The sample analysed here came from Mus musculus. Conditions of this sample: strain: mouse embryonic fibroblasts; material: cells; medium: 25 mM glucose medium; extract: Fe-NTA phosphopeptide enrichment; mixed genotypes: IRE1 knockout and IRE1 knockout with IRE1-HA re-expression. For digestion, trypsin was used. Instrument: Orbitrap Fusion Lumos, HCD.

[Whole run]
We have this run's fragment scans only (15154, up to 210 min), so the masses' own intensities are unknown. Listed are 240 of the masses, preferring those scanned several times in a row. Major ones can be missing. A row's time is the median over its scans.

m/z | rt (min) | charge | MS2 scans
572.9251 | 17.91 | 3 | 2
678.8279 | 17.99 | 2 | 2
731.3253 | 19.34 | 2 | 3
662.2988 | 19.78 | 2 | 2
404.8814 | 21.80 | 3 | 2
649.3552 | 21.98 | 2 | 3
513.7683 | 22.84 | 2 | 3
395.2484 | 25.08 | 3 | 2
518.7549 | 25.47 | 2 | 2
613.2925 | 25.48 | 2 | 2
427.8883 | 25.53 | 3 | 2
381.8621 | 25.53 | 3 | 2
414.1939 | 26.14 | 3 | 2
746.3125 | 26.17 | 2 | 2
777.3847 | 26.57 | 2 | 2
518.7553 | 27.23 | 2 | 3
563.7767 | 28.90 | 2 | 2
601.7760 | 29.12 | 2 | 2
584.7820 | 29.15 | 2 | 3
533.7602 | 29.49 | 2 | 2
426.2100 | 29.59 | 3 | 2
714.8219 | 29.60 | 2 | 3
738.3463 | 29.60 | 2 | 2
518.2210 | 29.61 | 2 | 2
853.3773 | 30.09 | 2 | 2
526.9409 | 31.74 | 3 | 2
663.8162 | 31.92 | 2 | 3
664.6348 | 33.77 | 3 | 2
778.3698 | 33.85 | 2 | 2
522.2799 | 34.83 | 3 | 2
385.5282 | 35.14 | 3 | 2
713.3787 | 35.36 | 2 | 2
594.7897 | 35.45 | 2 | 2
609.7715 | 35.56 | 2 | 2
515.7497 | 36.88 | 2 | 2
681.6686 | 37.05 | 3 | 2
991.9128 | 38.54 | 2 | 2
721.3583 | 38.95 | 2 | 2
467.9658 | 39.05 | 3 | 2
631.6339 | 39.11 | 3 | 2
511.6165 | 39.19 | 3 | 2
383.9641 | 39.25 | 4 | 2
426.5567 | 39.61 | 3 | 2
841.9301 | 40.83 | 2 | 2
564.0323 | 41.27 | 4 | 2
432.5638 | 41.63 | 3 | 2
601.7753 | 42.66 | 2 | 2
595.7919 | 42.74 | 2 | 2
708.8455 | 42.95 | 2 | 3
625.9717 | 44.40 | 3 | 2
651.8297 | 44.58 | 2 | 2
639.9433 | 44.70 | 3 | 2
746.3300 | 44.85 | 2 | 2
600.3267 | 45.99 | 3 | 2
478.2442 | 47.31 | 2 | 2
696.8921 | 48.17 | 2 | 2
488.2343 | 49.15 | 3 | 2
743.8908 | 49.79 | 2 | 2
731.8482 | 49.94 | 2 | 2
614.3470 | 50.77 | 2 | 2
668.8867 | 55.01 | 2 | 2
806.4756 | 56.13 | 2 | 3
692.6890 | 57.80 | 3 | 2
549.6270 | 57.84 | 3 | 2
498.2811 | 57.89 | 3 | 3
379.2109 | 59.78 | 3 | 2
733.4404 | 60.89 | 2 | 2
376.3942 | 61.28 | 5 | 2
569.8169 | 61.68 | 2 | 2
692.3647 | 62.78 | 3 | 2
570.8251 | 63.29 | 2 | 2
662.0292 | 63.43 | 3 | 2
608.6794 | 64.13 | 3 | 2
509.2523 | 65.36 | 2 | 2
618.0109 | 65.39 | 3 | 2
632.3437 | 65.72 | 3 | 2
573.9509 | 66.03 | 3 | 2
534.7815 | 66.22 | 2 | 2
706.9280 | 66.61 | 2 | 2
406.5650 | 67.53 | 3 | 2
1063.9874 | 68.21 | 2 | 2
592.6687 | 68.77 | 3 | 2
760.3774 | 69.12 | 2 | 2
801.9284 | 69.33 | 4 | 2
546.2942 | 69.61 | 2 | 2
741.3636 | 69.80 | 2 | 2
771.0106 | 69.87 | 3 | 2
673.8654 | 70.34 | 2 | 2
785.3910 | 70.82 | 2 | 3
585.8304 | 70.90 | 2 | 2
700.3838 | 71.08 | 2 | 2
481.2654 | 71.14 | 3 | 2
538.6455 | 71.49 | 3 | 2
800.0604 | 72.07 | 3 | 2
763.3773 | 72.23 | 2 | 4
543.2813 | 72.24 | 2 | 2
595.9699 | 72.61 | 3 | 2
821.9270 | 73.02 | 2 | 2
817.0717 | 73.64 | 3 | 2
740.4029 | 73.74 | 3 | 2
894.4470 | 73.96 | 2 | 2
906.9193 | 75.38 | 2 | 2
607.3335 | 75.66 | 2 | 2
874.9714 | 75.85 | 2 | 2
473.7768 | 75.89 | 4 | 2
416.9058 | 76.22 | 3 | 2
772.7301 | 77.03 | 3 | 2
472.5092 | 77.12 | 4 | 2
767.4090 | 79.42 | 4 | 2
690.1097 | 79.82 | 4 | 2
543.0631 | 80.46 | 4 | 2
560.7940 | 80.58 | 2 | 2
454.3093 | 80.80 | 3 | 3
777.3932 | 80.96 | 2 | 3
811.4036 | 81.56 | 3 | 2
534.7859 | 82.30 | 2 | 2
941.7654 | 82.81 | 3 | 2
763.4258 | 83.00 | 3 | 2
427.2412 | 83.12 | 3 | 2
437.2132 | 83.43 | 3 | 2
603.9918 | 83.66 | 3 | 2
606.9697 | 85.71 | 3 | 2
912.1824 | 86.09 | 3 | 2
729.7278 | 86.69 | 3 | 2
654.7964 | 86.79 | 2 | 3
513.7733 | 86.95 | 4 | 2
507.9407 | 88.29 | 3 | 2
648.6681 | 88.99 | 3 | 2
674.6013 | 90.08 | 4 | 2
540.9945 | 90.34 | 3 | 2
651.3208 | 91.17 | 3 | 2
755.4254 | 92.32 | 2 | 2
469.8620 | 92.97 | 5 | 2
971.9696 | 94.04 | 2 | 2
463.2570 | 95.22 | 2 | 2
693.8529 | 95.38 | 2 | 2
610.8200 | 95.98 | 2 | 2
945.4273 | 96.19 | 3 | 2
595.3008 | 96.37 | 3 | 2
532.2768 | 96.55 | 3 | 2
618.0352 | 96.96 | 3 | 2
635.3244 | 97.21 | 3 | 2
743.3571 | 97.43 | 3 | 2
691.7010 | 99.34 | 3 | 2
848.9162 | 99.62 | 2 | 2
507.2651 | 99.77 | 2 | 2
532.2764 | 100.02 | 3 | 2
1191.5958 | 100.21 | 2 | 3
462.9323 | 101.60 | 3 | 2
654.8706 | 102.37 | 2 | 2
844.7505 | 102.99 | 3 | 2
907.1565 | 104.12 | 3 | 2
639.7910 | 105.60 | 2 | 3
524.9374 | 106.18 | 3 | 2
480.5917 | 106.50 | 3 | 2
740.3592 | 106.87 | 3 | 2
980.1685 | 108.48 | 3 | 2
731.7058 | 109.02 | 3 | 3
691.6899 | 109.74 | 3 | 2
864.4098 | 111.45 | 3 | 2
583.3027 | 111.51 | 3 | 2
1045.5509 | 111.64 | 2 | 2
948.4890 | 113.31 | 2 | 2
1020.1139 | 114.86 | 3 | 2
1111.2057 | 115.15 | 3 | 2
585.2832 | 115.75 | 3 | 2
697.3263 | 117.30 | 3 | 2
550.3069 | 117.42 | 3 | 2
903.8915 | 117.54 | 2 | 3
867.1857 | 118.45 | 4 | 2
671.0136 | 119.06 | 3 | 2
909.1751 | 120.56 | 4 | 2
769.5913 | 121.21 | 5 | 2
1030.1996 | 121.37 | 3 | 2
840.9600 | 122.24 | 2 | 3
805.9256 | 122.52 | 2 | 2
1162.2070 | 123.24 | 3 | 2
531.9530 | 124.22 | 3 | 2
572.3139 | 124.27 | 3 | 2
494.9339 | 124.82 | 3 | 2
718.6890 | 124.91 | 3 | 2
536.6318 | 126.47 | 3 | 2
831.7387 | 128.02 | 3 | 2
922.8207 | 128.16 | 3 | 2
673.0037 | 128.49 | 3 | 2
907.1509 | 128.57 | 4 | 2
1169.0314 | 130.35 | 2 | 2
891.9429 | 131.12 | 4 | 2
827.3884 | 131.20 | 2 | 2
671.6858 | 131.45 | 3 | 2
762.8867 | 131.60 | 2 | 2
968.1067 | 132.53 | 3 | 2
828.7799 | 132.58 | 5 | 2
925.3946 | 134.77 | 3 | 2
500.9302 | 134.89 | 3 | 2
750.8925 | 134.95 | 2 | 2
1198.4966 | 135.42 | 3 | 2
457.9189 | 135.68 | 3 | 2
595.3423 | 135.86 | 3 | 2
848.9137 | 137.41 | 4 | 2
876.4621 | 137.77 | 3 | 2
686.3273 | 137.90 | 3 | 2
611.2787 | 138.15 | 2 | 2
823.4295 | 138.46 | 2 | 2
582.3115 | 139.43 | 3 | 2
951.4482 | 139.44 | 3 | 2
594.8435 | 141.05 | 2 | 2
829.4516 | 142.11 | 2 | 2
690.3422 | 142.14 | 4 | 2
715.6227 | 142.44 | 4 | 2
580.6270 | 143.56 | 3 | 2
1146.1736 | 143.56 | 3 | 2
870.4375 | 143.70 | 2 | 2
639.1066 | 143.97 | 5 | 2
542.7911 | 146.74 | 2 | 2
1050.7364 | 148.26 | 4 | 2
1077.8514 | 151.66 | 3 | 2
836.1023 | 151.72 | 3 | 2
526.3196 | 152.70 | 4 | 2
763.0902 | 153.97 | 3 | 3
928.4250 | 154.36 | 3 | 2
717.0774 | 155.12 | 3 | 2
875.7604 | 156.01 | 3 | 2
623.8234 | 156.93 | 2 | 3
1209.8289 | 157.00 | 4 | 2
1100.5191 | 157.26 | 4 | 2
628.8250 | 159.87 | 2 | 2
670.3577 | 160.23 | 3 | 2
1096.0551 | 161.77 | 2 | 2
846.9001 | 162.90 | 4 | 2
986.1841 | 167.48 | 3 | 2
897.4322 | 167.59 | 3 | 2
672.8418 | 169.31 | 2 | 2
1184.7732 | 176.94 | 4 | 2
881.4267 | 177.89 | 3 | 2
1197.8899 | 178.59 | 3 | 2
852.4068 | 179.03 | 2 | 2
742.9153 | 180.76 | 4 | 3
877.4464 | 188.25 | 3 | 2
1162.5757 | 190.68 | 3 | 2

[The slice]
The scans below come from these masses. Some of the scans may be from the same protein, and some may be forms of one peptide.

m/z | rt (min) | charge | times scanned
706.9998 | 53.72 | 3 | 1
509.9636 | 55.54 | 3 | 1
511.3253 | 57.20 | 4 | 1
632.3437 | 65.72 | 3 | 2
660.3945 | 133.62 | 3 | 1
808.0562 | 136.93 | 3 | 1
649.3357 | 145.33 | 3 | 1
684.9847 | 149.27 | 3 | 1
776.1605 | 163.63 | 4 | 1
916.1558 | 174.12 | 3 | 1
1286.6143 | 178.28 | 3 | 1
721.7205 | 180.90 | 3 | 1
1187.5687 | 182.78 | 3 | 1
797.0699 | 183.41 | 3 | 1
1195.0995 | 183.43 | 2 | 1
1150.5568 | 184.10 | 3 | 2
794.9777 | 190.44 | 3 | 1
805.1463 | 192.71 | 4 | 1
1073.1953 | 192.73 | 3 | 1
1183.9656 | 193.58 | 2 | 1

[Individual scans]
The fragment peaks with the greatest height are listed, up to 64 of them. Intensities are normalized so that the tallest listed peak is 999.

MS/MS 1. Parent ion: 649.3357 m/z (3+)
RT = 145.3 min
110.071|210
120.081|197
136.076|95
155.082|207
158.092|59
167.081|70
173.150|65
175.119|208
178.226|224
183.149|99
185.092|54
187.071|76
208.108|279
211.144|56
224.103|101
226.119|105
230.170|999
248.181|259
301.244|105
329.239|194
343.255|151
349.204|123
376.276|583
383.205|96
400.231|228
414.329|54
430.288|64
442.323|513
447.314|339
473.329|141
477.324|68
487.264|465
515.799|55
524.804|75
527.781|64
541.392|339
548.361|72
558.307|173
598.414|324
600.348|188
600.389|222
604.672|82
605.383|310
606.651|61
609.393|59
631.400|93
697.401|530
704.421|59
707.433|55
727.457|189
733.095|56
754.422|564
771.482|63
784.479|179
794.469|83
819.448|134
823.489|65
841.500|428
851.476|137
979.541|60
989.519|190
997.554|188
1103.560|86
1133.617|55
What each peak is: 175.119 (y1 +R) | 400.231 (y3 +PQ) | 487.264 (y4 +S) | 600.348 (y5 +L) | 697.401 (y6 +P) | 349.204 (y6++) | 754.422 (y7 +G) | 851.476 (y8 +P) | 329.239 (b1 +[+229.1629]-V) | 442.323 (b2 +L) | 541.392 (b3 +V) | 598.414 (b4 +G) | 727.457 (b5 +E) | 784.479 (b6 +G) | 841.500 (b7 +G) | 158.092 (y1-NH3) | 383.205 (y3-NH3) | 823.489 (b7-H2O) | 997.554 (b9-H3PO4) | 301.244 (a1) | 414.329 (a2) | 155.082 (int PG) | 167.081 (int SP-H2O) | 183.149 (int PL-CO) | 185.092 (int SP) | 187.071 (int GE) | 211.144 (int PL) | 226.119 (int PQ) | 230.170 (tag ion)
Sequence: [+229.1629]-VLVGEGGSS[+79.9663]PGPLSPQR
Probability: 0.90
Close rivals: [+229.1629]-VLVGEGGS[+79.9663]SPGPLSPQR [0.10]
Too few site-determining ions to place the modification firmly.

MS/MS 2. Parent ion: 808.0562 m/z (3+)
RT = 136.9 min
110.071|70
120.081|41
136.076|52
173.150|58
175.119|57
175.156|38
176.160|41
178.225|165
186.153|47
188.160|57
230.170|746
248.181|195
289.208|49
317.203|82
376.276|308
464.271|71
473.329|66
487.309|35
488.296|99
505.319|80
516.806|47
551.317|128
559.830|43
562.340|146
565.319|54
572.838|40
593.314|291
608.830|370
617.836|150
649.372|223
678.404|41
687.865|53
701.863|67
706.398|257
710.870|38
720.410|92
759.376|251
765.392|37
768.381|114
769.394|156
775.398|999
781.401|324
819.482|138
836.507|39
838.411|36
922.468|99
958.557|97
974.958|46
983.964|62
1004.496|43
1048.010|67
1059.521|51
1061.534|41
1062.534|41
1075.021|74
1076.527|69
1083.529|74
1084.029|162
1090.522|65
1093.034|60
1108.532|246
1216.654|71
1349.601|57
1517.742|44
What each peak is: 376.276 (y1 +K[+229.1629]) | 505.319 (y2 +E) | 562.340 (y3 +G) | 649.372 (y4 +S) | 720.410 (y5 +A) | 922.468 (y7 +DS) | 1108.532 (y9 +GE) | 317.203 (b1 +[+229.1629]-S) | 464.271 (b2 +F) | 593.314 (b3 +E) | 706.398 (b4 +I) | 819.482 (b5 +L) | 488.296 (b6++ +R) | 516.806 (b7++ +G) | 487.309 (y2-H2O) | 1090.522 (y9-H2O) | 1349.601 (y12-H3PO4) | 1004.496 (y17-H3PO4++) | 958.557 (b6-NH3) | 551.317 (b8-H3PO4++) | 1216.654 (b9-H3PO4) | 608.830 (b9-H3PO4++) | 701.863 (b11-H3PO4++) | 1517.742 (b12-H3PO4) | 759.376 (b12-H3PO4++) | 838.411 (b14-H3PO4++) | 974.958 (b17-H3PO4++) | 289.208 (a1) | 565.319 (a3) | 678.404 (a4) | 775.398 (prec-H3PO4+++) | 120.081 (Imm-F) | 230.170 (tag ion)
Sequence: [+229.1629]-SFEILRGS[+79.9663]DGEDSASGEK[+229.1629]
Probability: 0.99

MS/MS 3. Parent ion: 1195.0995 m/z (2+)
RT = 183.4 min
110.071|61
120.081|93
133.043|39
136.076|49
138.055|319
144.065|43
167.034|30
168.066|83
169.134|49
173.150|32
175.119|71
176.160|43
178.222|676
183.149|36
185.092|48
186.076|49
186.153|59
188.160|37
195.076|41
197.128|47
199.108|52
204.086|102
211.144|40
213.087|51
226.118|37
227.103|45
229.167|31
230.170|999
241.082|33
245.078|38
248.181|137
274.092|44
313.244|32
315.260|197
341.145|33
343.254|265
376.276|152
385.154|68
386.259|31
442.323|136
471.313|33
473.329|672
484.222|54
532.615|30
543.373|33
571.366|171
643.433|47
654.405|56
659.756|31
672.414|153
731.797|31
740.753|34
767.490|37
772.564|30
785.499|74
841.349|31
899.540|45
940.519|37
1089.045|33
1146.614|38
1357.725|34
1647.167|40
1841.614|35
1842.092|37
What each peak is: 376.276 (y1 +K[+229.1629]) | 473.329 (y2 +P) | 643.433 (y4 +GI) | 343.254 (b1 +[+229.1629]-I) | 442.323 (b2 +V) | 571.366 (b3 +E) | 672.414 (b4 +T) | 785.499 (b5 +I) | 899.540 (b6 +N) | 654.405 (b4-H2O) | 767.490 (b5-H2O) | 315.260 (a1) | 543.373 (a3) | 120.081 (Imm-F) | 230.170 (tag ion)
Sequence: [+229.1629]-IVETINS[+79.9663]DSDSEFGIPK[+229.1629]
Probability: 0.40
Close rivals: [+229.1629]-IVETINSDS[+79.9663]DSEFGIPK[+229.1629] [0.30]; [+229.1629]-IVETINSDSDS[+79.9663]EFGIPK[+229.1629] [0.25]
Too few site-determining ions to place the modification firmly.

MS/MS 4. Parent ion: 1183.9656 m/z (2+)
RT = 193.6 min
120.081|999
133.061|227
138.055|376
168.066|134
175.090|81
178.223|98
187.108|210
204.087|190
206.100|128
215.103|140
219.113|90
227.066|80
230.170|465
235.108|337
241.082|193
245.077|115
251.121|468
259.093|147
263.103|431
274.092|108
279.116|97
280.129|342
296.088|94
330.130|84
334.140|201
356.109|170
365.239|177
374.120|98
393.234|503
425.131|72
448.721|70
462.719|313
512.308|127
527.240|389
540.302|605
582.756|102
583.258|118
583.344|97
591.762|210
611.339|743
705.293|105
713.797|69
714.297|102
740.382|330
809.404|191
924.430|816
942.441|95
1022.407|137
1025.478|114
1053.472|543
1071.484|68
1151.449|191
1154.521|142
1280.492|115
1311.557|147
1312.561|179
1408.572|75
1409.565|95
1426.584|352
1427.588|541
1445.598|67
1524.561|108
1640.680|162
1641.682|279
What each peak is: 133.061 (y1 +N) | 280.129 (y2 +F) | 393.234 (b1 +[+229.1629]-Y) | 540.302 (b2 +F) | 611.339 (b3 +A) | 740.382 (b4 +E) | 1022.407 (b6 +S[+79.9663]D) | 1151.449 (b7 +E) | 1280.492 (b8 +E) | 1524.561 (b10 +ED) | 263.103 (y2-NH3) | 809.404 (b5-H3PO4) | 924.430 (b6-H3PO4) | 1053.472 (b7-H3PO4) | 1311.557 (b9-H3PO4) | 1426.584 (b10-H3PO4) | 1640.680 (b12-H3PO4) | 365.239 (a1) | 512.308 (a2) | 583.344 (a3) | 187.108 (int DV-CO) | 215.103 (int DV) | 219.113 (int FA) | 227.066 (int DE-H2O) | 241.082 (int EE-H2O) | 245.077 (int DE) | 251.121 (int MF-CO) | 259.093 (int EE) | 279.116 (int MF) | 330.130 (int DVD) | 334.140 (int DFA) | 356.109 (int DEE-H2O) | 374.120 (int DEE) | 120.081 (Imm-F) | 230.170 (tag ion) | 1312.561 (b9-H3PO4 iso1) | 1427.588 (b10-H3PO4 iso1) | 1641.682 (b12-H3PO4 iso1)
Sequence: [+229.1629]-YFAES[+79.9663]DEEEDVDFAMFN
Probability: 0.99

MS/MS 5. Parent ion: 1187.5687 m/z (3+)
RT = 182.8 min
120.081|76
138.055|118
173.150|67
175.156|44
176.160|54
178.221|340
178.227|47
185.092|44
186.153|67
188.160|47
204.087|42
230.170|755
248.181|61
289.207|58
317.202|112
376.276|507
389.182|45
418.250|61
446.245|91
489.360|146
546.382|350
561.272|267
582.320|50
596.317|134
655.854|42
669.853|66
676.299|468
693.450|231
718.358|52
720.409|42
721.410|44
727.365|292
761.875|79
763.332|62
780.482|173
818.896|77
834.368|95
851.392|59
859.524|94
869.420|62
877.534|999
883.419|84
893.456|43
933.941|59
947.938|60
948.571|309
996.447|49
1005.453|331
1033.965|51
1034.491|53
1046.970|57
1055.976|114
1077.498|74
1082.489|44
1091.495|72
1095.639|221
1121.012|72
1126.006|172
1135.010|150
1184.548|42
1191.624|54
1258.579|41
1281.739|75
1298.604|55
What each peak is: 376.276 (y1 +K[+229.1629]) | 489.360 (y2 +L) | 546.382 (y3 +G) | 693.450 (y4 +F) | 780.482 (y5 +S) | 877.534 (y6 +P) | 948.571 (y7 +A) | 1095.639 (y8 +F) | 1281.739 (y10 +SV) | 317.202 (b1 +[+229.1629]-S) | 446.245 (b2 +E) | 561.272 (b3 +D) | 676.299 (b4 +D) | 763.332 (b5 +S) | 834.368 (b6 +A) | 1191.624 (b7 +K[+229.1629]) | 596.317 (b7++) | 669.853 (b8++ +F) | 727.365 (b9++ +D) | 859.524 (y6-H2O) | 718.358 (b9-H2O++) | 761.875 (b10-H3PO4++) | 818.896 (b11-H3PO4++) | 883.419 (b12-H3PO4++) | 947.938 (b13-H3PO4++) | 1005.453 (b14-H3PO4++) | 1055.976 (b15-H3PO4++) | 1091.495 (b16-H3PO4++) | 1135.010 (b17-H3PO4++) | 1184.548 (b18-H3PO4++) | 289.207 (a1) | 418.250 (a2) | 185.092 (int PS) | 389.182 (int PSFG) | 120.081 (Imm-F) | 230.170 (tag ion)
Sequence: [+229.1629]-SEDDSAK[+229.1629]FDS[+79.9663]NEEDTASVFAPSFGLK[+229.1629]
Probability: 0.99

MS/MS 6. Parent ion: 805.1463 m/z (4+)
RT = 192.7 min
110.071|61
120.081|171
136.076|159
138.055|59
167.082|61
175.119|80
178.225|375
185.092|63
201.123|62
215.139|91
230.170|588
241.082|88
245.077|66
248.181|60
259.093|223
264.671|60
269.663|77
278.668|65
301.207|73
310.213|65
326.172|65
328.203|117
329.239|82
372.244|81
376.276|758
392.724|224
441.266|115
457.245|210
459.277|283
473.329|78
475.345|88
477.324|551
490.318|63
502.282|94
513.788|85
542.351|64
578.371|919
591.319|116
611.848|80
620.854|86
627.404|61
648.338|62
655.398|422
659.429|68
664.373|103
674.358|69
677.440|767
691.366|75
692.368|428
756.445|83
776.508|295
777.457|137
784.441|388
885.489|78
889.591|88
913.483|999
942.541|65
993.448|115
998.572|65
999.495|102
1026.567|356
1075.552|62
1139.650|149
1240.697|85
What each peak is: 376.276 (y1 +K[+229.1629]) | 477.324 (y2 +T) | 578.371 (y3 +T) | 677.440 (y4 +V) | 776.508 (y5 +V) | 889.591 (y6 +L) | 301.207 (b1 +[+229.1629]-A) | 372.244 (b2 +A) | 459.277 (b3 +S) | 655.398 (b5 +PV) | 784.441 (b6 +E) | 913.483 (b7 +E) | 1026.567 (b8 +L) | 1139.650 (b9 +L) | 1240.697 (b10 +T) | 659.429 (y4-H2O) | 441.266 (b3-H2O) | 627.404 (a5) | 756.445 (a6) | 885.489 (a7) | 998.572 (a8) | 167.082 (int SP-H2O) | 185.092 (int SP) | 201.123 (int VT) | 215.139 (int LT) | 241.082 (int EE-H2O) | 245.077 (int ED) | 259.093 (int EE) | 326.172 (int PVE) | 230.170 (tag ion)
Sequence: [+229.1629]-AASPVEELLTMEDEGNS[+79.9663]DMLVVTTK[+229.1629]
Probability: 0.98

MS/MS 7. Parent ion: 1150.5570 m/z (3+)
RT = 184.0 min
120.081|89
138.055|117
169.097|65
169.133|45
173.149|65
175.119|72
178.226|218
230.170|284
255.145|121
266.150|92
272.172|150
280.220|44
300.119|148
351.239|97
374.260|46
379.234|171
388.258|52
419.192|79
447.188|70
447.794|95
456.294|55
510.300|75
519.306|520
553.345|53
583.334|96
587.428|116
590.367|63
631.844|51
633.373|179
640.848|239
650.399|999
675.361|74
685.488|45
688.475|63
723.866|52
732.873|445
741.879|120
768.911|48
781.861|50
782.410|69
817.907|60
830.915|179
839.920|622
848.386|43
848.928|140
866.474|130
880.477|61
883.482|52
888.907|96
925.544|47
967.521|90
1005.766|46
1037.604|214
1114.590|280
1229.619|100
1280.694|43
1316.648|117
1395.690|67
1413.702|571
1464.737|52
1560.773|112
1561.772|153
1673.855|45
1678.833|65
What each peak is: 175.119 (y1 +R) | 272.172 (y2 +P) | 456.294 (y4 +AL) | 553.345 (y5 +P) | 650.399 (y6 +P) | 866.474 (y8 +SE) | 967.521 (y9 +T) | 1114.590 (y10 +F) | 1229.619 (y11 +D) | 1316.648 (y12 +S) | 1413.702 (y13 +P) | 1560.773 (y14 +F) | 1673.855 (y15 +I) | 587.428 (b1 +[+229.1629]-K[+229.1629]) | 688.475 (b2 +T) | 388.258 (b3++ +S) | 1037.604 (b5 +FD) | 519.306 (b5++) | 583.334 (b6++ +Q) | 1280.694 (b7 +D) | 640.848 (b7++) | 781.861 (b9++ +S[+79.9663]D) | 888.907 (b11++ +VD) | 255.145 (y2-NH3) | 633.373 (y6-NH3) | 1395.690 (y13-H2O) | 510.300 (b5-H2O++) | 631.844 (b7-H2O++) | 675.361 (b8-H3PO4++) | 1464.737 (b9-H3PO4) | 732.873 (b9-H3PO4++) | 782.410 (b10-H3PO4++) | 1678.833 (b11-H3PO4) | 839.920 (b11-H3PO4++) | 169.097 (int PA) | 266.150 (int PPA) | 300.119 (int PSD) | 379.234 (int PPAL) | 447.188 (int FPSD) | 120.081 (Imm-F) | 230.170 (tag ion) | 1561.772 (y14 iso1)
Sequence: [+229.1629]-K[+229.1629]TSFDQDS[+79.9663]DVDIFPSDFTSEPPALPR
Probability: 0.99

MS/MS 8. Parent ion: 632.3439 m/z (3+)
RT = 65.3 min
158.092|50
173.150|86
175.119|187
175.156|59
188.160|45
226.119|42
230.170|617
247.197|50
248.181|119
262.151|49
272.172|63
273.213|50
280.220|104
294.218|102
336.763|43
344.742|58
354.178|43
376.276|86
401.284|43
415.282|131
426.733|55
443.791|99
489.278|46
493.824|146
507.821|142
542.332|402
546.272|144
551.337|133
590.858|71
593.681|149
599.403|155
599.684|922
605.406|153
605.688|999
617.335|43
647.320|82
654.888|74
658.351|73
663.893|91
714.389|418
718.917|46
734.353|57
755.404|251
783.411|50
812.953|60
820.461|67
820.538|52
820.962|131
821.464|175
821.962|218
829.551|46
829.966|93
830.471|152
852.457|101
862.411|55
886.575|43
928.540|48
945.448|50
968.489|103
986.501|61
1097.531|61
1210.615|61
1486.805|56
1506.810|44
What each peak is: 175.119 (y1 +R) | 262.151 (y2 +S) | 489.278 (y4 +QV) | 617.335 (y5 +Q) | 714.389 (y6 +P) | 294.218 (b1++ +[+229.1629]-K[+229.1629]) | 829.551 (b3 +LE) | 415.282 (b3++) | 886.575 (b4 +G) | 443.791 (b4++) | 507.821 (b5++ +Q) | 158.092 (y1-NH3) | 783.411 (y7-H3PO4) | 968.489 (y9-H3PO4) | 1097.531 (y10-H3PO4) | 1210.615 (y11-H3PO4) | 542.332 (b6-H3PO4++) | 590.858 (b7-H3PO4++) | 654.888 (b8-H3PO4++) | 718.917 (b9-H3PO4++) | 599.684 (prec-H3PO4+++) | 354.178 (int PQQ) | 230.170 (tag ion)
Sequence: [+229.1629]-K[+229.1629]LEGQS[+79.9663]PQQVSR
Probability: 0.99

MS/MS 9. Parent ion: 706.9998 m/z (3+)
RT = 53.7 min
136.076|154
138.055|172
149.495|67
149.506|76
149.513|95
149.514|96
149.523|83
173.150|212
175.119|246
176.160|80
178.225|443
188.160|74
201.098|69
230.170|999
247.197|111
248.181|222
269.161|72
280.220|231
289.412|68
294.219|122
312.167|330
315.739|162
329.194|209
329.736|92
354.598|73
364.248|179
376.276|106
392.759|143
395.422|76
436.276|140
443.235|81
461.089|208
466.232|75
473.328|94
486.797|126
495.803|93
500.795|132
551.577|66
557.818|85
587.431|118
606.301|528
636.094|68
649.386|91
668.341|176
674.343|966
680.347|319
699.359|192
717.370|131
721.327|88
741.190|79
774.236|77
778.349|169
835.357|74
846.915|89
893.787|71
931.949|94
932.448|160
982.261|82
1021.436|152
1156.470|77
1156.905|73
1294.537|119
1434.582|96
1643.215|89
What each peak is: 175.119 (y1 +R) | 329.194 (y3 +PG) | 443.235 (y4 +N) | 606.301 (y5 +Y) | 721.327 (y6 +D) | 778.349 (y7 +G) | 1021.436 (y9 +NE) | 1294.537 (y12 +GSE) | 587.431 (b1 +[+229.1629]-K[+229.1629]) | 294.219 (b1++) | 329.736 (b2++ +A) | 312.167 (y3-NH3) | 1434.582 (y14-H3PO4) | 364.248 (b3-H3PO4++) | 392.759 (b4-H3PO4++) | 436.276 (b5-H3PO4++) | 500.795 (b6-H3PO4++) | 557.818 (b7-H3PO4++) | 846.915 (b12-H3PO4++) | 674.343 (prec-H3PO4+++) | 136.076 (Imm-Y) | 230.170 (tag ion)
Sequence: [+229.1629]-K[+229.1629]AS[+79.9663]GSENEGDYNPGR
Probability: 0.99

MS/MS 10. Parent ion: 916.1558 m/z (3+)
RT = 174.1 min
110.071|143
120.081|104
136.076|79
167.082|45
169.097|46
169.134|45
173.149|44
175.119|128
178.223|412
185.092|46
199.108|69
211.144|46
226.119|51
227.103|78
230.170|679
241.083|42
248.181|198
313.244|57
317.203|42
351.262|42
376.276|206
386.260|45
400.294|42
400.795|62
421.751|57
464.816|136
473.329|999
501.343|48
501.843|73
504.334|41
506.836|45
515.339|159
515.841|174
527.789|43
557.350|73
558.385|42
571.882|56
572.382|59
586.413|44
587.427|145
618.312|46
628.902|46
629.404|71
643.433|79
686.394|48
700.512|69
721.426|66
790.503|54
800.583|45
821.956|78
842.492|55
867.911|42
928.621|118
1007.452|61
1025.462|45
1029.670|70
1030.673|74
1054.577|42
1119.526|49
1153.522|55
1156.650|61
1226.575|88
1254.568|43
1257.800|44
What each peak is: 376.276 (y1 +K[+229.1629]) | 473.329 (y2 +P) | 586.413 (y3 +I) | 643.433 (y4 +G) | 790.503 (y5 +F) | 587.427 (b1 +[+229.1629]-K[+229.1629]) | 700.512 (b2 +I) | 400.294 (b3++ +V) | 928.621 (b4 +E) | 464.816 (b4++) | 1029.670 (b5 +T) | 515.339 (b5++) | 571.882 (b6++ +I) | 628.902 (b7++ +N) | 721.426 (b9-NH3++) | 821.956 (b11-H3PO4++) | 120.081 (Imm-F) | 230.170 (tag ion) | 515.841 (b5++ iso1) | 572.382 (b6++ iso1) | 629.404 (b7++ iso1) | 1030.673 (b5 iso1)
Sequence: [+229.1629]-K[+229.1629]IVETINSDS[+79.9663]DSEFGIPK[+229.1629]
Probability: 0.60
Close rivals: [+229.1629]-K[+229.1629]IVETINS[+79.9663]DSDSEFGIPK[+229.1629] [0.35]
Too few site-determining ions to place the modification firmly.

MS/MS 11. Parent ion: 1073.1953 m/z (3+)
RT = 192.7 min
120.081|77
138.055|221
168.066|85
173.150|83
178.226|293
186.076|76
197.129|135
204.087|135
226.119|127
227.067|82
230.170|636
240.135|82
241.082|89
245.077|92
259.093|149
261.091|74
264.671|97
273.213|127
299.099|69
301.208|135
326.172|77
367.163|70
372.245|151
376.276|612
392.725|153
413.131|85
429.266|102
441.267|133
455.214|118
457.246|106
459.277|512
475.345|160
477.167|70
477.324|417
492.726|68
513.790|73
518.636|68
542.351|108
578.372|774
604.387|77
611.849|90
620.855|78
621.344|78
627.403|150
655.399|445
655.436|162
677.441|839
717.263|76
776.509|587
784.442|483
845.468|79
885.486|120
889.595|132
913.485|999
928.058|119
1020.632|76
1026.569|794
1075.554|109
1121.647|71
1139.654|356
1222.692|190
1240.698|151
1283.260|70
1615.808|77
Same neutral mass as scan 6, in a different charge state and at about the same time. The peaks in common include that scan's b9, b10, y1, y2, y3, y4, y5 and y6.
What each peak is: 376.276 (y1 +K[+229.1629]) | 477.324 (y2 +T) | 578.372 (y3 +T) | 677.441 (y4 +V) | 776.509 (y5 +V) | 889.595 (y6 +L) | 1020.632 (y7 +M) | 301.208 (b1 +[+229.1629]-A) | 372.245 (b2 +A) | 459.277 (b3 +S) | 655.399 (b5 +PV) | 784.442 (b6 +E) | 913.485 (b7 +E) | 1026.569 (b8 +L) | 1139.654 (b9 +L) | 1240.698 (b10 +T) | 1615.808 (b13 +MED) | 441.267 (b3-H2O) | 1121.647 (b9-H2O) | 1222.692 (b10-H2O) | 273.213 (a1) | 627.403 (a5) | 885.486 (a7) | 197.129 (int PV) | 227.067 (int ED-H2O) | 241.082 (int EE-H2O) | 245.077 (int ED) | 259.093 (int EE) | 261.091 (int ME) | 326.172 (int PVE) | 455.214 (int PVEE) | 477.167 (int TMED) | 230.170 (tag ion)
Sequence: [+229.1629]-AASPVEELLTMEDEGNS[+79.9663]DMLVVTTK[+229.1629]
Probability: 0.99

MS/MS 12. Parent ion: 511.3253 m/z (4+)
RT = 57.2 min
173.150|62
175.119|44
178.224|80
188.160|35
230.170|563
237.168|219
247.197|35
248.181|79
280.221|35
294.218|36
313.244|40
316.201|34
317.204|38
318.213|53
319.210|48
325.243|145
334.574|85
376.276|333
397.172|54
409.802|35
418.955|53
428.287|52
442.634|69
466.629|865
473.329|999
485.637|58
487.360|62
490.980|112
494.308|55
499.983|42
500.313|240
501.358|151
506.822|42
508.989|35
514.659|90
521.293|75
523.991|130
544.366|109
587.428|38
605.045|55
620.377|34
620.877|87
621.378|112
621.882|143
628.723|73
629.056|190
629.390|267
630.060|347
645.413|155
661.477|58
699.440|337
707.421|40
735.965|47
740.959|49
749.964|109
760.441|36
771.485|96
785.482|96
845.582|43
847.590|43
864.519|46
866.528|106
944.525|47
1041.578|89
What each peak is: 376.276 (y1 +K[+229.1629]) | 473.329 (y2 +P) | 237.168 (y2++) | 544.366 (y3 +A) | 645.413 (y4 +T) | 760.441 (y5 +D) | 944.525 (y7 +PS) | 1041.578 (y8 +P) | 521.293 (y8++) | 587.428 (b1 +[+229.1629]-K[+229.1629]) | 294.218 (b1++) | 501.358 (b3++ +GK[+229.1629]) | 334.574 (b3+++) | 428.287 (b6+++ +PPS) | 699.440 (b7++ +D) | 466.629 (b7+++) | 749.964 (b8++ +T) | 500.313 (b8+++) | 785.482 (b9++ +A) | 523.991 (b9+++) | 740.959 (b8-H2O++) | 506.822 (prec-H2O++++) | 397.172 (int PPSD) | 230.170 (tag ion)
Sequence: [+229.1629]-K[+229.1629]GK[+229.1629]PPSDTAPK[+229.1629]
Probability: 0.99

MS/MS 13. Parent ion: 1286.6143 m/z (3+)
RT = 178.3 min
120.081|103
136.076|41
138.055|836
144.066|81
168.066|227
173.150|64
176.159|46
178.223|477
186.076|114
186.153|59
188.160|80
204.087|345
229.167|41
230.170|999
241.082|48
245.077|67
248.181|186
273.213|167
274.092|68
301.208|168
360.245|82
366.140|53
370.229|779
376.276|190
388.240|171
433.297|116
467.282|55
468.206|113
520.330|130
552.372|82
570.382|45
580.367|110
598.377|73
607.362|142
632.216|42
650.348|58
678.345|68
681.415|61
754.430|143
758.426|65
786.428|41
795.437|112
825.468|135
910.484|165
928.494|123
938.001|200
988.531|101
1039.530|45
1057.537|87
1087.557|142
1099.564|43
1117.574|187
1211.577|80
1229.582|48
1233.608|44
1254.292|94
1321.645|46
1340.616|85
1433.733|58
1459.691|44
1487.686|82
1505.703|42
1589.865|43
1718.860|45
What each peak is: 376.276 (y1 +K[+229.1629]) | 433.297 (y2 +G) | 520.330 (y3 +S) | 607.362 (y4 +S) | 754.430 (y5 +F) | 825.468 (y6 +A) | 988.531 (y7 +Y) | 1117.574 (y8 +E) | 1589.865 (y10 +K[+229.1629]D) | 795.437 (y10++) | 938.001 (y13++ +GLD) | 1087.557 (y16++ +PSD) | 301.208 (b1 +[+229.1629]-A) | 468.206 (b2 +S[+79.9663]) | 678.345 (b4 +PI) | 1099.564 (y8-H2O) | 786.428 (y10-H2O++) | 370.229 (b2-H3PO4) | 467.282 (b3-H3PO4) | 580.367 (b4-H3PO4) | 681.415 (b5-H3PO4) | 910.484 (b7-H3PO4) | 1211.577 (b10-H3PO4) | 1340.616 (b11-H3PO4) | 1487.686 (b12-H3PO4) | 273.213 (a1) | 650.348 (a4) | 245.077 (int ED) | 120.081 (Imm-F) | 136.076 (Imm-Y) | 230.170 (tag ion)
Sequence: [+229.1629]-AS[+79.9663]PITNDGEDEFVPSDGLDK[+229.1629]DEYAFSSGK[+229.1629]
Probability: 0.98

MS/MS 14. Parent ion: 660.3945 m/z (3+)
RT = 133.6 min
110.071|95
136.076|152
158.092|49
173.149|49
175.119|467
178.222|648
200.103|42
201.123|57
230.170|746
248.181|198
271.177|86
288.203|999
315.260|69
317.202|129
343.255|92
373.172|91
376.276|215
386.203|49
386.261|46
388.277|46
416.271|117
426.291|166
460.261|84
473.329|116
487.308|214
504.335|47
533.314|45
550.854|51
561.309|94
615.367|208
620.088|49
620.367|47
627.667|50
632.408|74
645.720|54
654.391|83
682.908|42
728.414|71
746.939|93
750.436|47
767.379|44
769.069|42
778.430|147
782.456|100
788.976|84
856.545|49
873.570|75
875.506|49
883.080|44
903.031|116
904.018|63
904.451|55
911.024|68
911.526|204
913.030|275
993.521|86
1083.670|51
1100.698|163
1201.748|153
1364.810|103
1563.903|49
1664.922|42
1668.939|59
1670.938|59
What each peak is: 175.119 (y1 +R) | 873.570 (y5) | 1100.698 (y8 +GGI) | 550.854 (y8++) | 1201.748 (y9 +T) | 1364.810 (y10 +Y) | 682.908 (y10++) | 746.939 (y11++ +Q) | 1563.903 (y12 +A) | 782.456 (y12++) | 317.202 (b1 +[+229.1629]-S) | 416.271 (b2 +V) | 487.308 (b3 +A) | 615.367 (b4 +Q) | 778.430 (b5 +Y) | 993.521 (b8 +TGG) | 788.976 (b11++ +IIK[+229.1629]) | 903.031 (b13++ +VE) | 158.092 (y1-NH3) | 386.203 (y3-NH3) | 856.545 (y5-NH3) | 1083.670 (y8-NH3) | 388.277 (a2) | 750.436 (a5) | 654.391 (prec-H2O+++) | 136.076 (Imm-Y) | 230.170 (tag ion)
Sequence: [+229.1629]-SVAQYTGGIIK[+229.1629]VER
Probability: 0.99

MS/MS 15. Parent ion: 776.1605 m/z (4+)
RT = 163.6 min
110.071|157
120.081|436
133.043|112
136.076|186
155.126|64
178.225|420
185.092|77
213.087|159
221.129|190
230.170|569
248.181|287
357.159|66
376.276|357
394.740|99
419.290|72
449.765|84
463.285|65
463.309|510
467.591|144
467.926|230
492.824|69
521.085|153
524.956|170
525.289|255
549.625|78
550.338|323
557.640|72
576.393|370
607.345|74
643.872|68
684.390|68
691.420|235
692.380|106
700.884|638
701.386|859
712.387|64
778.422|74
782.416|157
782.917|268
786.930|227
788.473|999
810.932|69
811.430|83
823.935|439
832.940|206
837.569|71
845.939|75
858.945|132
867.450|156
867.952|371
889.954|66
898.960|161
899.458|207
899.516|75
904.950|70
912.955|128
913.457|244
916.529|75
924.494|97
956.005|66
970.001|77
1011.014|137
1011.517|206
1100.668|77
What each peak is: 376.276 (y1 +K[+229.1629]) | 463.309 (y2 +S) | 576.393 (y3 +L) | 691.420 (y4 +D) | 788.473 (y5 +P) | 394.740 (y5++) | 916.529 (y6 +Q) | 837.569 (b3 +[+229.1629]-IK[+229.1629]H) | 419.290 (b3++) | 492.824 (b4++ +F) | 550.338 (b5++ +D) | 700.884 (b8++ +GED) | 467.591 (b8+++) | 782.416 (b9++ +Y) | 832.940 (b10++ +T) | 912.955 (b11++ +C[+57.0215]) | 449.765 (y6-H2O++) | 823.935 (b10-H2O++) | 1011.014 (b13-H2O++) | 1011.517 (b13-NH3++) | 185.092 (int PD-CO) | 213.087 (int PD) | 110.071 (Imm-H) | 120.081 (Imm-F) | 133.043 (Imm-C(cam)) | 136.076 (Imm-Y) | 230.170 (tag ion) | 467.926 (b8+++ iso1) | 701.386 (b8++ iso1) | 782.917 (b9++ iso1) | 913.457 (b11++ iso1)
Sequence: [+229.1629]-IK[+229.1629]HFDGEDYTC[+57.0215]ITFQPDLSK[+229.1629]
Probability: 0.99

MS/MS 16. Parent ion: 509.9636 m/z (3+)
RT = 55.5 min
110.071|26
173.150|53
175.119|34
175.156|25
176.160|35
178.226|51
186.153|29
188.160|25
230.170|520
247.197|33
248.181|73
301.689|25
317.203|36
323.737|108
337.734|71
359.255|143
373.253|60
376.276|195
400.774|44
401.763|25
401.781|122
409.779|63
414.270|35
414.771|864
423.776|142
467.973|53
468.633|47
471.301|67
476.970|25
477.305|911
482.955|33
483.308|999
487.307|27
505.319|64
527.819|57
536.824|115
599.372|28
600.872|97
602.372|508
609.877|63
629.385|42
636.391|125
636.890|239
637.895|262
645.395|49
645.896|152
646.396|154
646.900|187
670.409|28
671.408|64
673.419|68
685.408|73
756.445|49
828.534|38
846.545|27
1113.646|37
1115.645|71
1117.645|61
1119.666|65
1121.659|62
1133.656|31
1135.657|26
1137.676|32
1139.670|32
What each peak is: 376.276 (y1 +K[+229.1629]) | 505.319 (y2 +E) | 602.372 (y3 +P) | 301.689 (y3++) | 317.203 (b1 +[+229.1629]-S) | 337.734 (b2++ +K[+229.1629]) | 373.253 (b3++ +A) | 487.307 (y2-H2O) | 685.408 (y4-H3PO4) | 756.445 (y5-H3PO4) | 828.534 (b4-H3PO4) | 414.771 (b4-H3PO4++) | 527.819 (b6-H3PO4++) | 477.305 (prec-H3PO4+++) | 230.170 (tag ion)
Sequence: [+229.1629]-SK[+229.1629]AT[+79.9663]PEK[+229.1629]
Probability: 0.99

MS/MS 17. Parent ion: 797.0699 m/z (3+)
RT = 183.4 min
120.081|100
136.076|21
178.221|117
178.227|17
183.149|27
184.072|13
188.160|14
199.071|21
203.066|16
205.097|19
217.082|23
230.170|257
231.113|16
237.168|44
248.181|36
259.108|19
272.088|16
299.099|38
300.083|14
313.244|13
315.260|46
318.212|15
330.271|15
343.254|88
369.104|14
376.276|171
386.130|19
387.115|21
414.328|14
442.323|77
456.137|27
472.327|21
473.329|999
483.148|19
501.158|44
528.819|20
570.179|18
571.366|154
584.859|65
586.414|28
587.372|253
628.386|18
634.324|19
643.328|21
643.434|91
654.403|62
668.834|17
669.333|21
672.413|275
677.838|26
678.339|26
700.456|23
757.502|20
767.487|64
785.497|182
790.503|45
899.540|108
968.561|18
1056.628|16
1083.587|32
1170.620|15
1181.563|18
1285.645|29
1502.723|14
What each peak is: 376.276 (y1 +K[+229.1629]) | 473.329 (y2 +P) | 237.168 (y2++) | 586.414 (y3 +I) | 643.434 (y4 +G) | 790.503 (y5 +F) | 343.254 (b1 +[+229.1629]-I) | 442.323 (b2 +V) | 571.366 (b3 +E) | 672.413 (b4 +T) | 785.497 (b5 +I) | 899.540 (b6 +N) | 1181.563 (b8 +S[+79.9663]D) | 654.403 (b4-H2O) | 767.487 (b5-H2O) | 968.561 (b7-H3PO4) | 1083.587 (b8-H3PO4) | 1170.620 (b9-H3PO4) | 1285.645 (b10-H3PO4) | 315.260 (a1) | 414.328 (a2) | 757.502 (a5) | 199.071 (int SE-H2O) | 203.066 (int DS) | 205.097 (int FG) | 217.082 (int SE) | 120.081 (Imm-F) | 230.170 (tag ion)
Sequence: [+229.1629]-IVETINS[+79.9663]DSDSEFGIPK[+229.1629]
Probability: 0.90
Close rivals: [+229.1629]-IVETINSDS[+79.9663]DSEFGIPK[+229.1629] [0.05]
Too few site-determining ions to place the modification firmly.

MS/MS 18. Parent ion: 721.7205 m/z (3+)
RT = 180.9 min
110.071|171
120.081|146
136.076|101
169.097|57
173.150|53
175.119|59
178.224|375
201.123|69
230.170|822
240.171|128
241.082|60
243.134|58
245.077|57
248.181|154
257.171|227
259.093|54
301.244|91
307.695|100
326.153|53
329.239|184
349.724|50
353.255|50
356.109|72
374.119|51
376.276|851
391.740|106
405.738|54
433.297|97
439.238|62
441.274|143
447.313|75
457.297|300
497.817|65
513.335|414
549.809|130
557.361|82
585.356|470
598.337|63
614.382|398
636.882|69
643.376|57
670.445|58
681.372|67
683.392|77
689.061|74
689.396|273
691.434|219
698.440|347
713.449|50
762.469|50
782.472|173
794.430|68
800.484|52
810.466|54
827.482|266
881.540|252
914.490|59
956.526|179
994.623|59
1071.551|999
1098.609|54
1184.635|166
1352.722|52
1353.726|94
What each peak is: 376.276 (y1 +K[+229.1629]) | 513.335 (y2 +H) | 257.171 (y2++) | 614.382 (y3 +T) | 307.695 (y3++) | 713.449 (y4 +V) | 329.239 (b1 +[+229.1629]-V) | 457.297 (b2 +Q) | 585.356 (b3 +Q) | 698.440 (b4 +L) | 827.482 (b5 +E) | 956.526 (b6 +E) | 1071.551 (b7 +D) | 1184.635 (b8 +I) | 782.472 (y5-H3PO4) | 391.740 (y5-H3PO4++) | 881.540 (y6-H3PO4) | 441.274 (y6-H3PO4++) | 994.623 (y7-H3PO4) | 497.817 (y7-H3PO4++) | 1352.722 (b10-H3PO4) | 301.244 (a1) | 557.361 (a3) | 670.445 (a4) | 689.061 (prec-H3PO4+++) | 201.123 (int VT) | 241.082 (int EE-H2O) | 243.134 (int LE) | 245.077 (int ED) | 259.093 (int EE) | 356.109 (int EED-H2O) | 374.119 (int EED) | 110.071 (Imm-H) | 230.170 (tag ion)
Sequence: [+229.1629]-VQQLEEDIVS[+79.9663]VTHK[+229.1629]
Probability: 0.99

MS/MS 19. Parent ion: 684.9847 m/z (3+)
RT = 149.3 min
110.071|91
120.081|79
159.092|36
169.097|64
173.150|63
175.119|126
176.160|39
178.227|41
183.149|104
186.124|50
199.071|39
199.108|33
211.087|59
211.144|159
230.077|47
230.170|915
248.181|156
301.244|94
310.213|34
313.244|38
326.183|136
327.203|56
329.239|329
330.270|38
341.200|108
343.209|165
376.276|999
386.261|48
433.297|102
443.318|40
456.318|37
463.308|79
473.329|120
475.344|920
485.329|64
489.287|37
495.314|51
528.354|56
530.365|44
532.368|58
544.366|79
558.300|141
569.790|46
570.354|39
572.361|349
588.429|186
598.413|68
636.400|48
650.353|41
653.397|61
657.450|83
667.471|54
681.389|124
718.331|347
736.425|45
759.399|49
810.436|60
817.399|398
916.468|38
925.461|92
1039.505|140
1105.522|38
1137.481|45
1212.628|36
What each peak is: 175.119 (y1 +R) | 343.209 (y3 +PA) | 558.300 (y5 +SQ) | 718.331 (y6 +C[+57.0215]) | 817.399 (y7 +V) | 916.468 (y8 +V) | 329.239 (b1 +[+229.1629]-V) | 1137.481 (b7) | 326.183 (y3-NH3) | 495.314 (b3-H3PO4) | 681.389 (b4-H3PO4) | 810.436 (b5-H3PO4) | 925.461 (b6-H3PO4) | 1039.505 (b7-H3PO4) | 301.244 (a1) | 159.092 (Imm-W) | 230.170 (tag ion)
Sequence: [+229.1629]-VPS[+79.9663]WEDNVVC[+57.0215]SQPAR
Probability: 0.99

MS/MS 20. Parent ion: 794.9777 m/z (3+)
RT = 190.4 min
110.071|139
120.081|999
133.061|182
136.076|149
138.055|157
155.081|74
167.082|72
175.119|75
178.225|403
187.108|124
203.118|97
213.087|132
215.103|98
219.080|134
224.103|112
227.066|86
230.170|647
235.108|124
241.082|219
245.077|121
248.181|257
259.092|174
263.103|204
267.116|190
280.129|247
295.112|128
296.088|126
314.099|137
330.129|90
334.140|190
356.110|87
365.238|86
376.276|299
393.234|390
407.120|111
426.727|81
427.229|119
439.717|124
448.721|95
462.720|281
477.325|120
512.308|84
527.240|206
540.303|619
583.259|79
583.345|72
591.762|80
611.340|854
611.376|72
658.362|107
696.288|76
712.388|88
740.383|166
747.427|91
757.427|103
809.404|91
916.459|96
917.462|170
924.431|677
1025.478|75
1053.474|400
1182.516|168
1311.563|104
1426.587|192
Compared with scan 4, the neutral mass is about 15.99 Da heavier. Recurring here: that scan's b1, b2, b3, b4, y1 and y2.
What each peak is: 133.061 (y1 +N) | 280.129 (y2 +F) | 393.234 (b1 +[+229.1629]-Y) | 540.303 (b2 +F) | 611.340 (b3 +A) | 740.383 (b4 +E) | 263.103 (y2-NH3) | 809.404 (b5-H3PO4) | 924.431 (b6-H3PO4) | 1053.474 (b7-H3PO4) | 1182.516 (b8-H3PO4) | 1311.563 (b9-H3PO4) | 1426.587 (b10-H3PO4) | 365.238 (a1) | 512.308 (a2) | 583.345 (a3) | 712.388 (a4) | 187.108 (int DV-CO) | 215.103 (int DV) | 219.080 (int AM[+15.9949]) | 227.066 (int DE-H2O) | 241.082 (int EE-H2O) | 245.077 (int DE) | 259.092 (int EE) | 267.116 (int M[+15.9949]F-CO) | 295.112 (int M[+15.9949]F) | 330.129 (int DVD) | 334.140 (int DFA) | 120.081 (Imm-F) | 136.076 (Imm-Y) | 230.170 (tag ion)
Sequence: [+229.1629]-YFAES[+79.9663]DEEEDVDFAM[+15.9949]FN
Probability: 0.99

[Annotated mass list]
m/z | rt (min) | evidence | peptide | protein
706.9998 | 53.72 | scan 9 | [+229.1629]-K[+229.1629]AS[+79.9663]GSENEGDYNPGR | Top2b
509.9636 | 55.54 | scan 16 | [+229.1629]-SK[+229.1629]AT[+79.9663]PEK[+229.1629] | Top2b
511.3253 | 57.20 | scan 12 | [+229.1629]-K[+229.1629]GK[+229.1629]PPSDTAPK[+229.1629] | Top2b
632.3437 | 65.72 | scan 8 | [+229.1629]-K[+229.1629]LEGQS[+79.9663]PQQVSR | Tax1bp1
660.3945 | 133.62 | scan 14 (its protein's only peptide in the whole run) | [+229.1629]-SVAQYTGGIIK[+229.1629]VER | Pmpca (rests on one peptide)
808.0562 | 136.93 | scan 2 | [+229.1629]-SFEILRGS[+79.9663]DGEDSASGEK[+229.1629] | Espl1
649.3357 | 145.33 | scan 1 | [+229.1629]-VLVGEGGSS[+79.9663]PGPLSPQR (site uncertain) | Espl1
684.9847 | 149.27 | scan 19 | [+229.1629]-VPS[+79.9663]WEDNVVC[+57.0215]SQPAR | Tax1bp1
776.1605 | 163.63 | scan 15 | [+229.1629]-IK[+229.1629]HFDGEDYTC[+57.0215]ITFQPDLSK[+229.1629] | Top2b
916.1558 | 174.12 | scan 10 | [+229.1629]-K[+229.1629]IVETINSDS[+79.9663]DSEFGIPK[+229.1629] (site uncertain) | Top2b
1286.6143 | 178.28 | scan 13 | [+229.1629]-AS[+79.9663]PITNDGEDEFVPSDGLDK[+229.1629]DEYAFSSGK[+229.1629] | Top2b
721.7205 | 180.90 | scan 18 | [+229.1629]-VQQLEEDIVS[+79.9663]VTHK[+229.1629] | Tax1bp1
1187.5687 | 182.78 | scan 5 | [+229.1629]-SEDDSAK[+229.1629]FDS[+79.9663]NEEDTASVFAPSFGLK[+229.1629] | Top2b
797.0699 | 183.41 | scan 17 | [+229.1629]-IVETINS[+79.9663]DSDSEFGIPK[+229.1629] (site uncertain) | Top2b
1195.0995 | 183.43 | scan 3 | [+229.1629]-IVETINS[+79.9663]DSDSEFGIPK[+229.1629] (site uncertain) | Top2b
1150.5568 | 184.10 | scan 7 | [+229.1629]-K[+229.1629]TSFDQDS[+79.9663]DVDIFPSDFTSEPPALPR | Top2b
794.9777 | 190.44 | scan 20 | [+229.1629]-YFAES[+79.9663]DEEEDVDFAM[+15.9949]FN | Top2b
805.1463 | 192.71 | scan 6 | [+229.1629]-AASPVEELLTMEDEGNS[+79.9663]DMLVVTTK[+229.1629] | Tax1bp1
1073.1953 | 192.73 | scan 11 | [+229.1629]-AASPVEELLTMEDEGNS[+79.9663]DMLVVTTK[+229.1629] | Tax1bp1
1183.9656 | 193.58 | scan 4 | [+229.1629]-YFAES[+79.9663]DEEEDVDFAMFN | Top2b

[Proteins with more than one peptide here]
- Scans 1 and 2: 2 peptides of Separin (Espl1, P60330). These scans cover residues 231-247 and 1497-1514 of its 2118 residues.
- Scans 3, 4, 5, 7, 9, 10, 12, 13, 15, 16, 17 and 20: 10 peptides of DNA topoisomerase 2-beta (Top2b, Q64511). These scans cover residues 215-234, 1386-1421, 1444-1469, 1483-1493, 1502-1519, 1535-1549, 1561-1586 and 1596-1612 of its 1612 residues.
- Scans 6, 8, 11, 18 and 19: 4 peptides of Tax1-binding protein 1 homolog (Tax1bp1, Q3UKC1). These scans cover residues 122-146, 231-244, 627-638 and 691-705 of its 814 residues.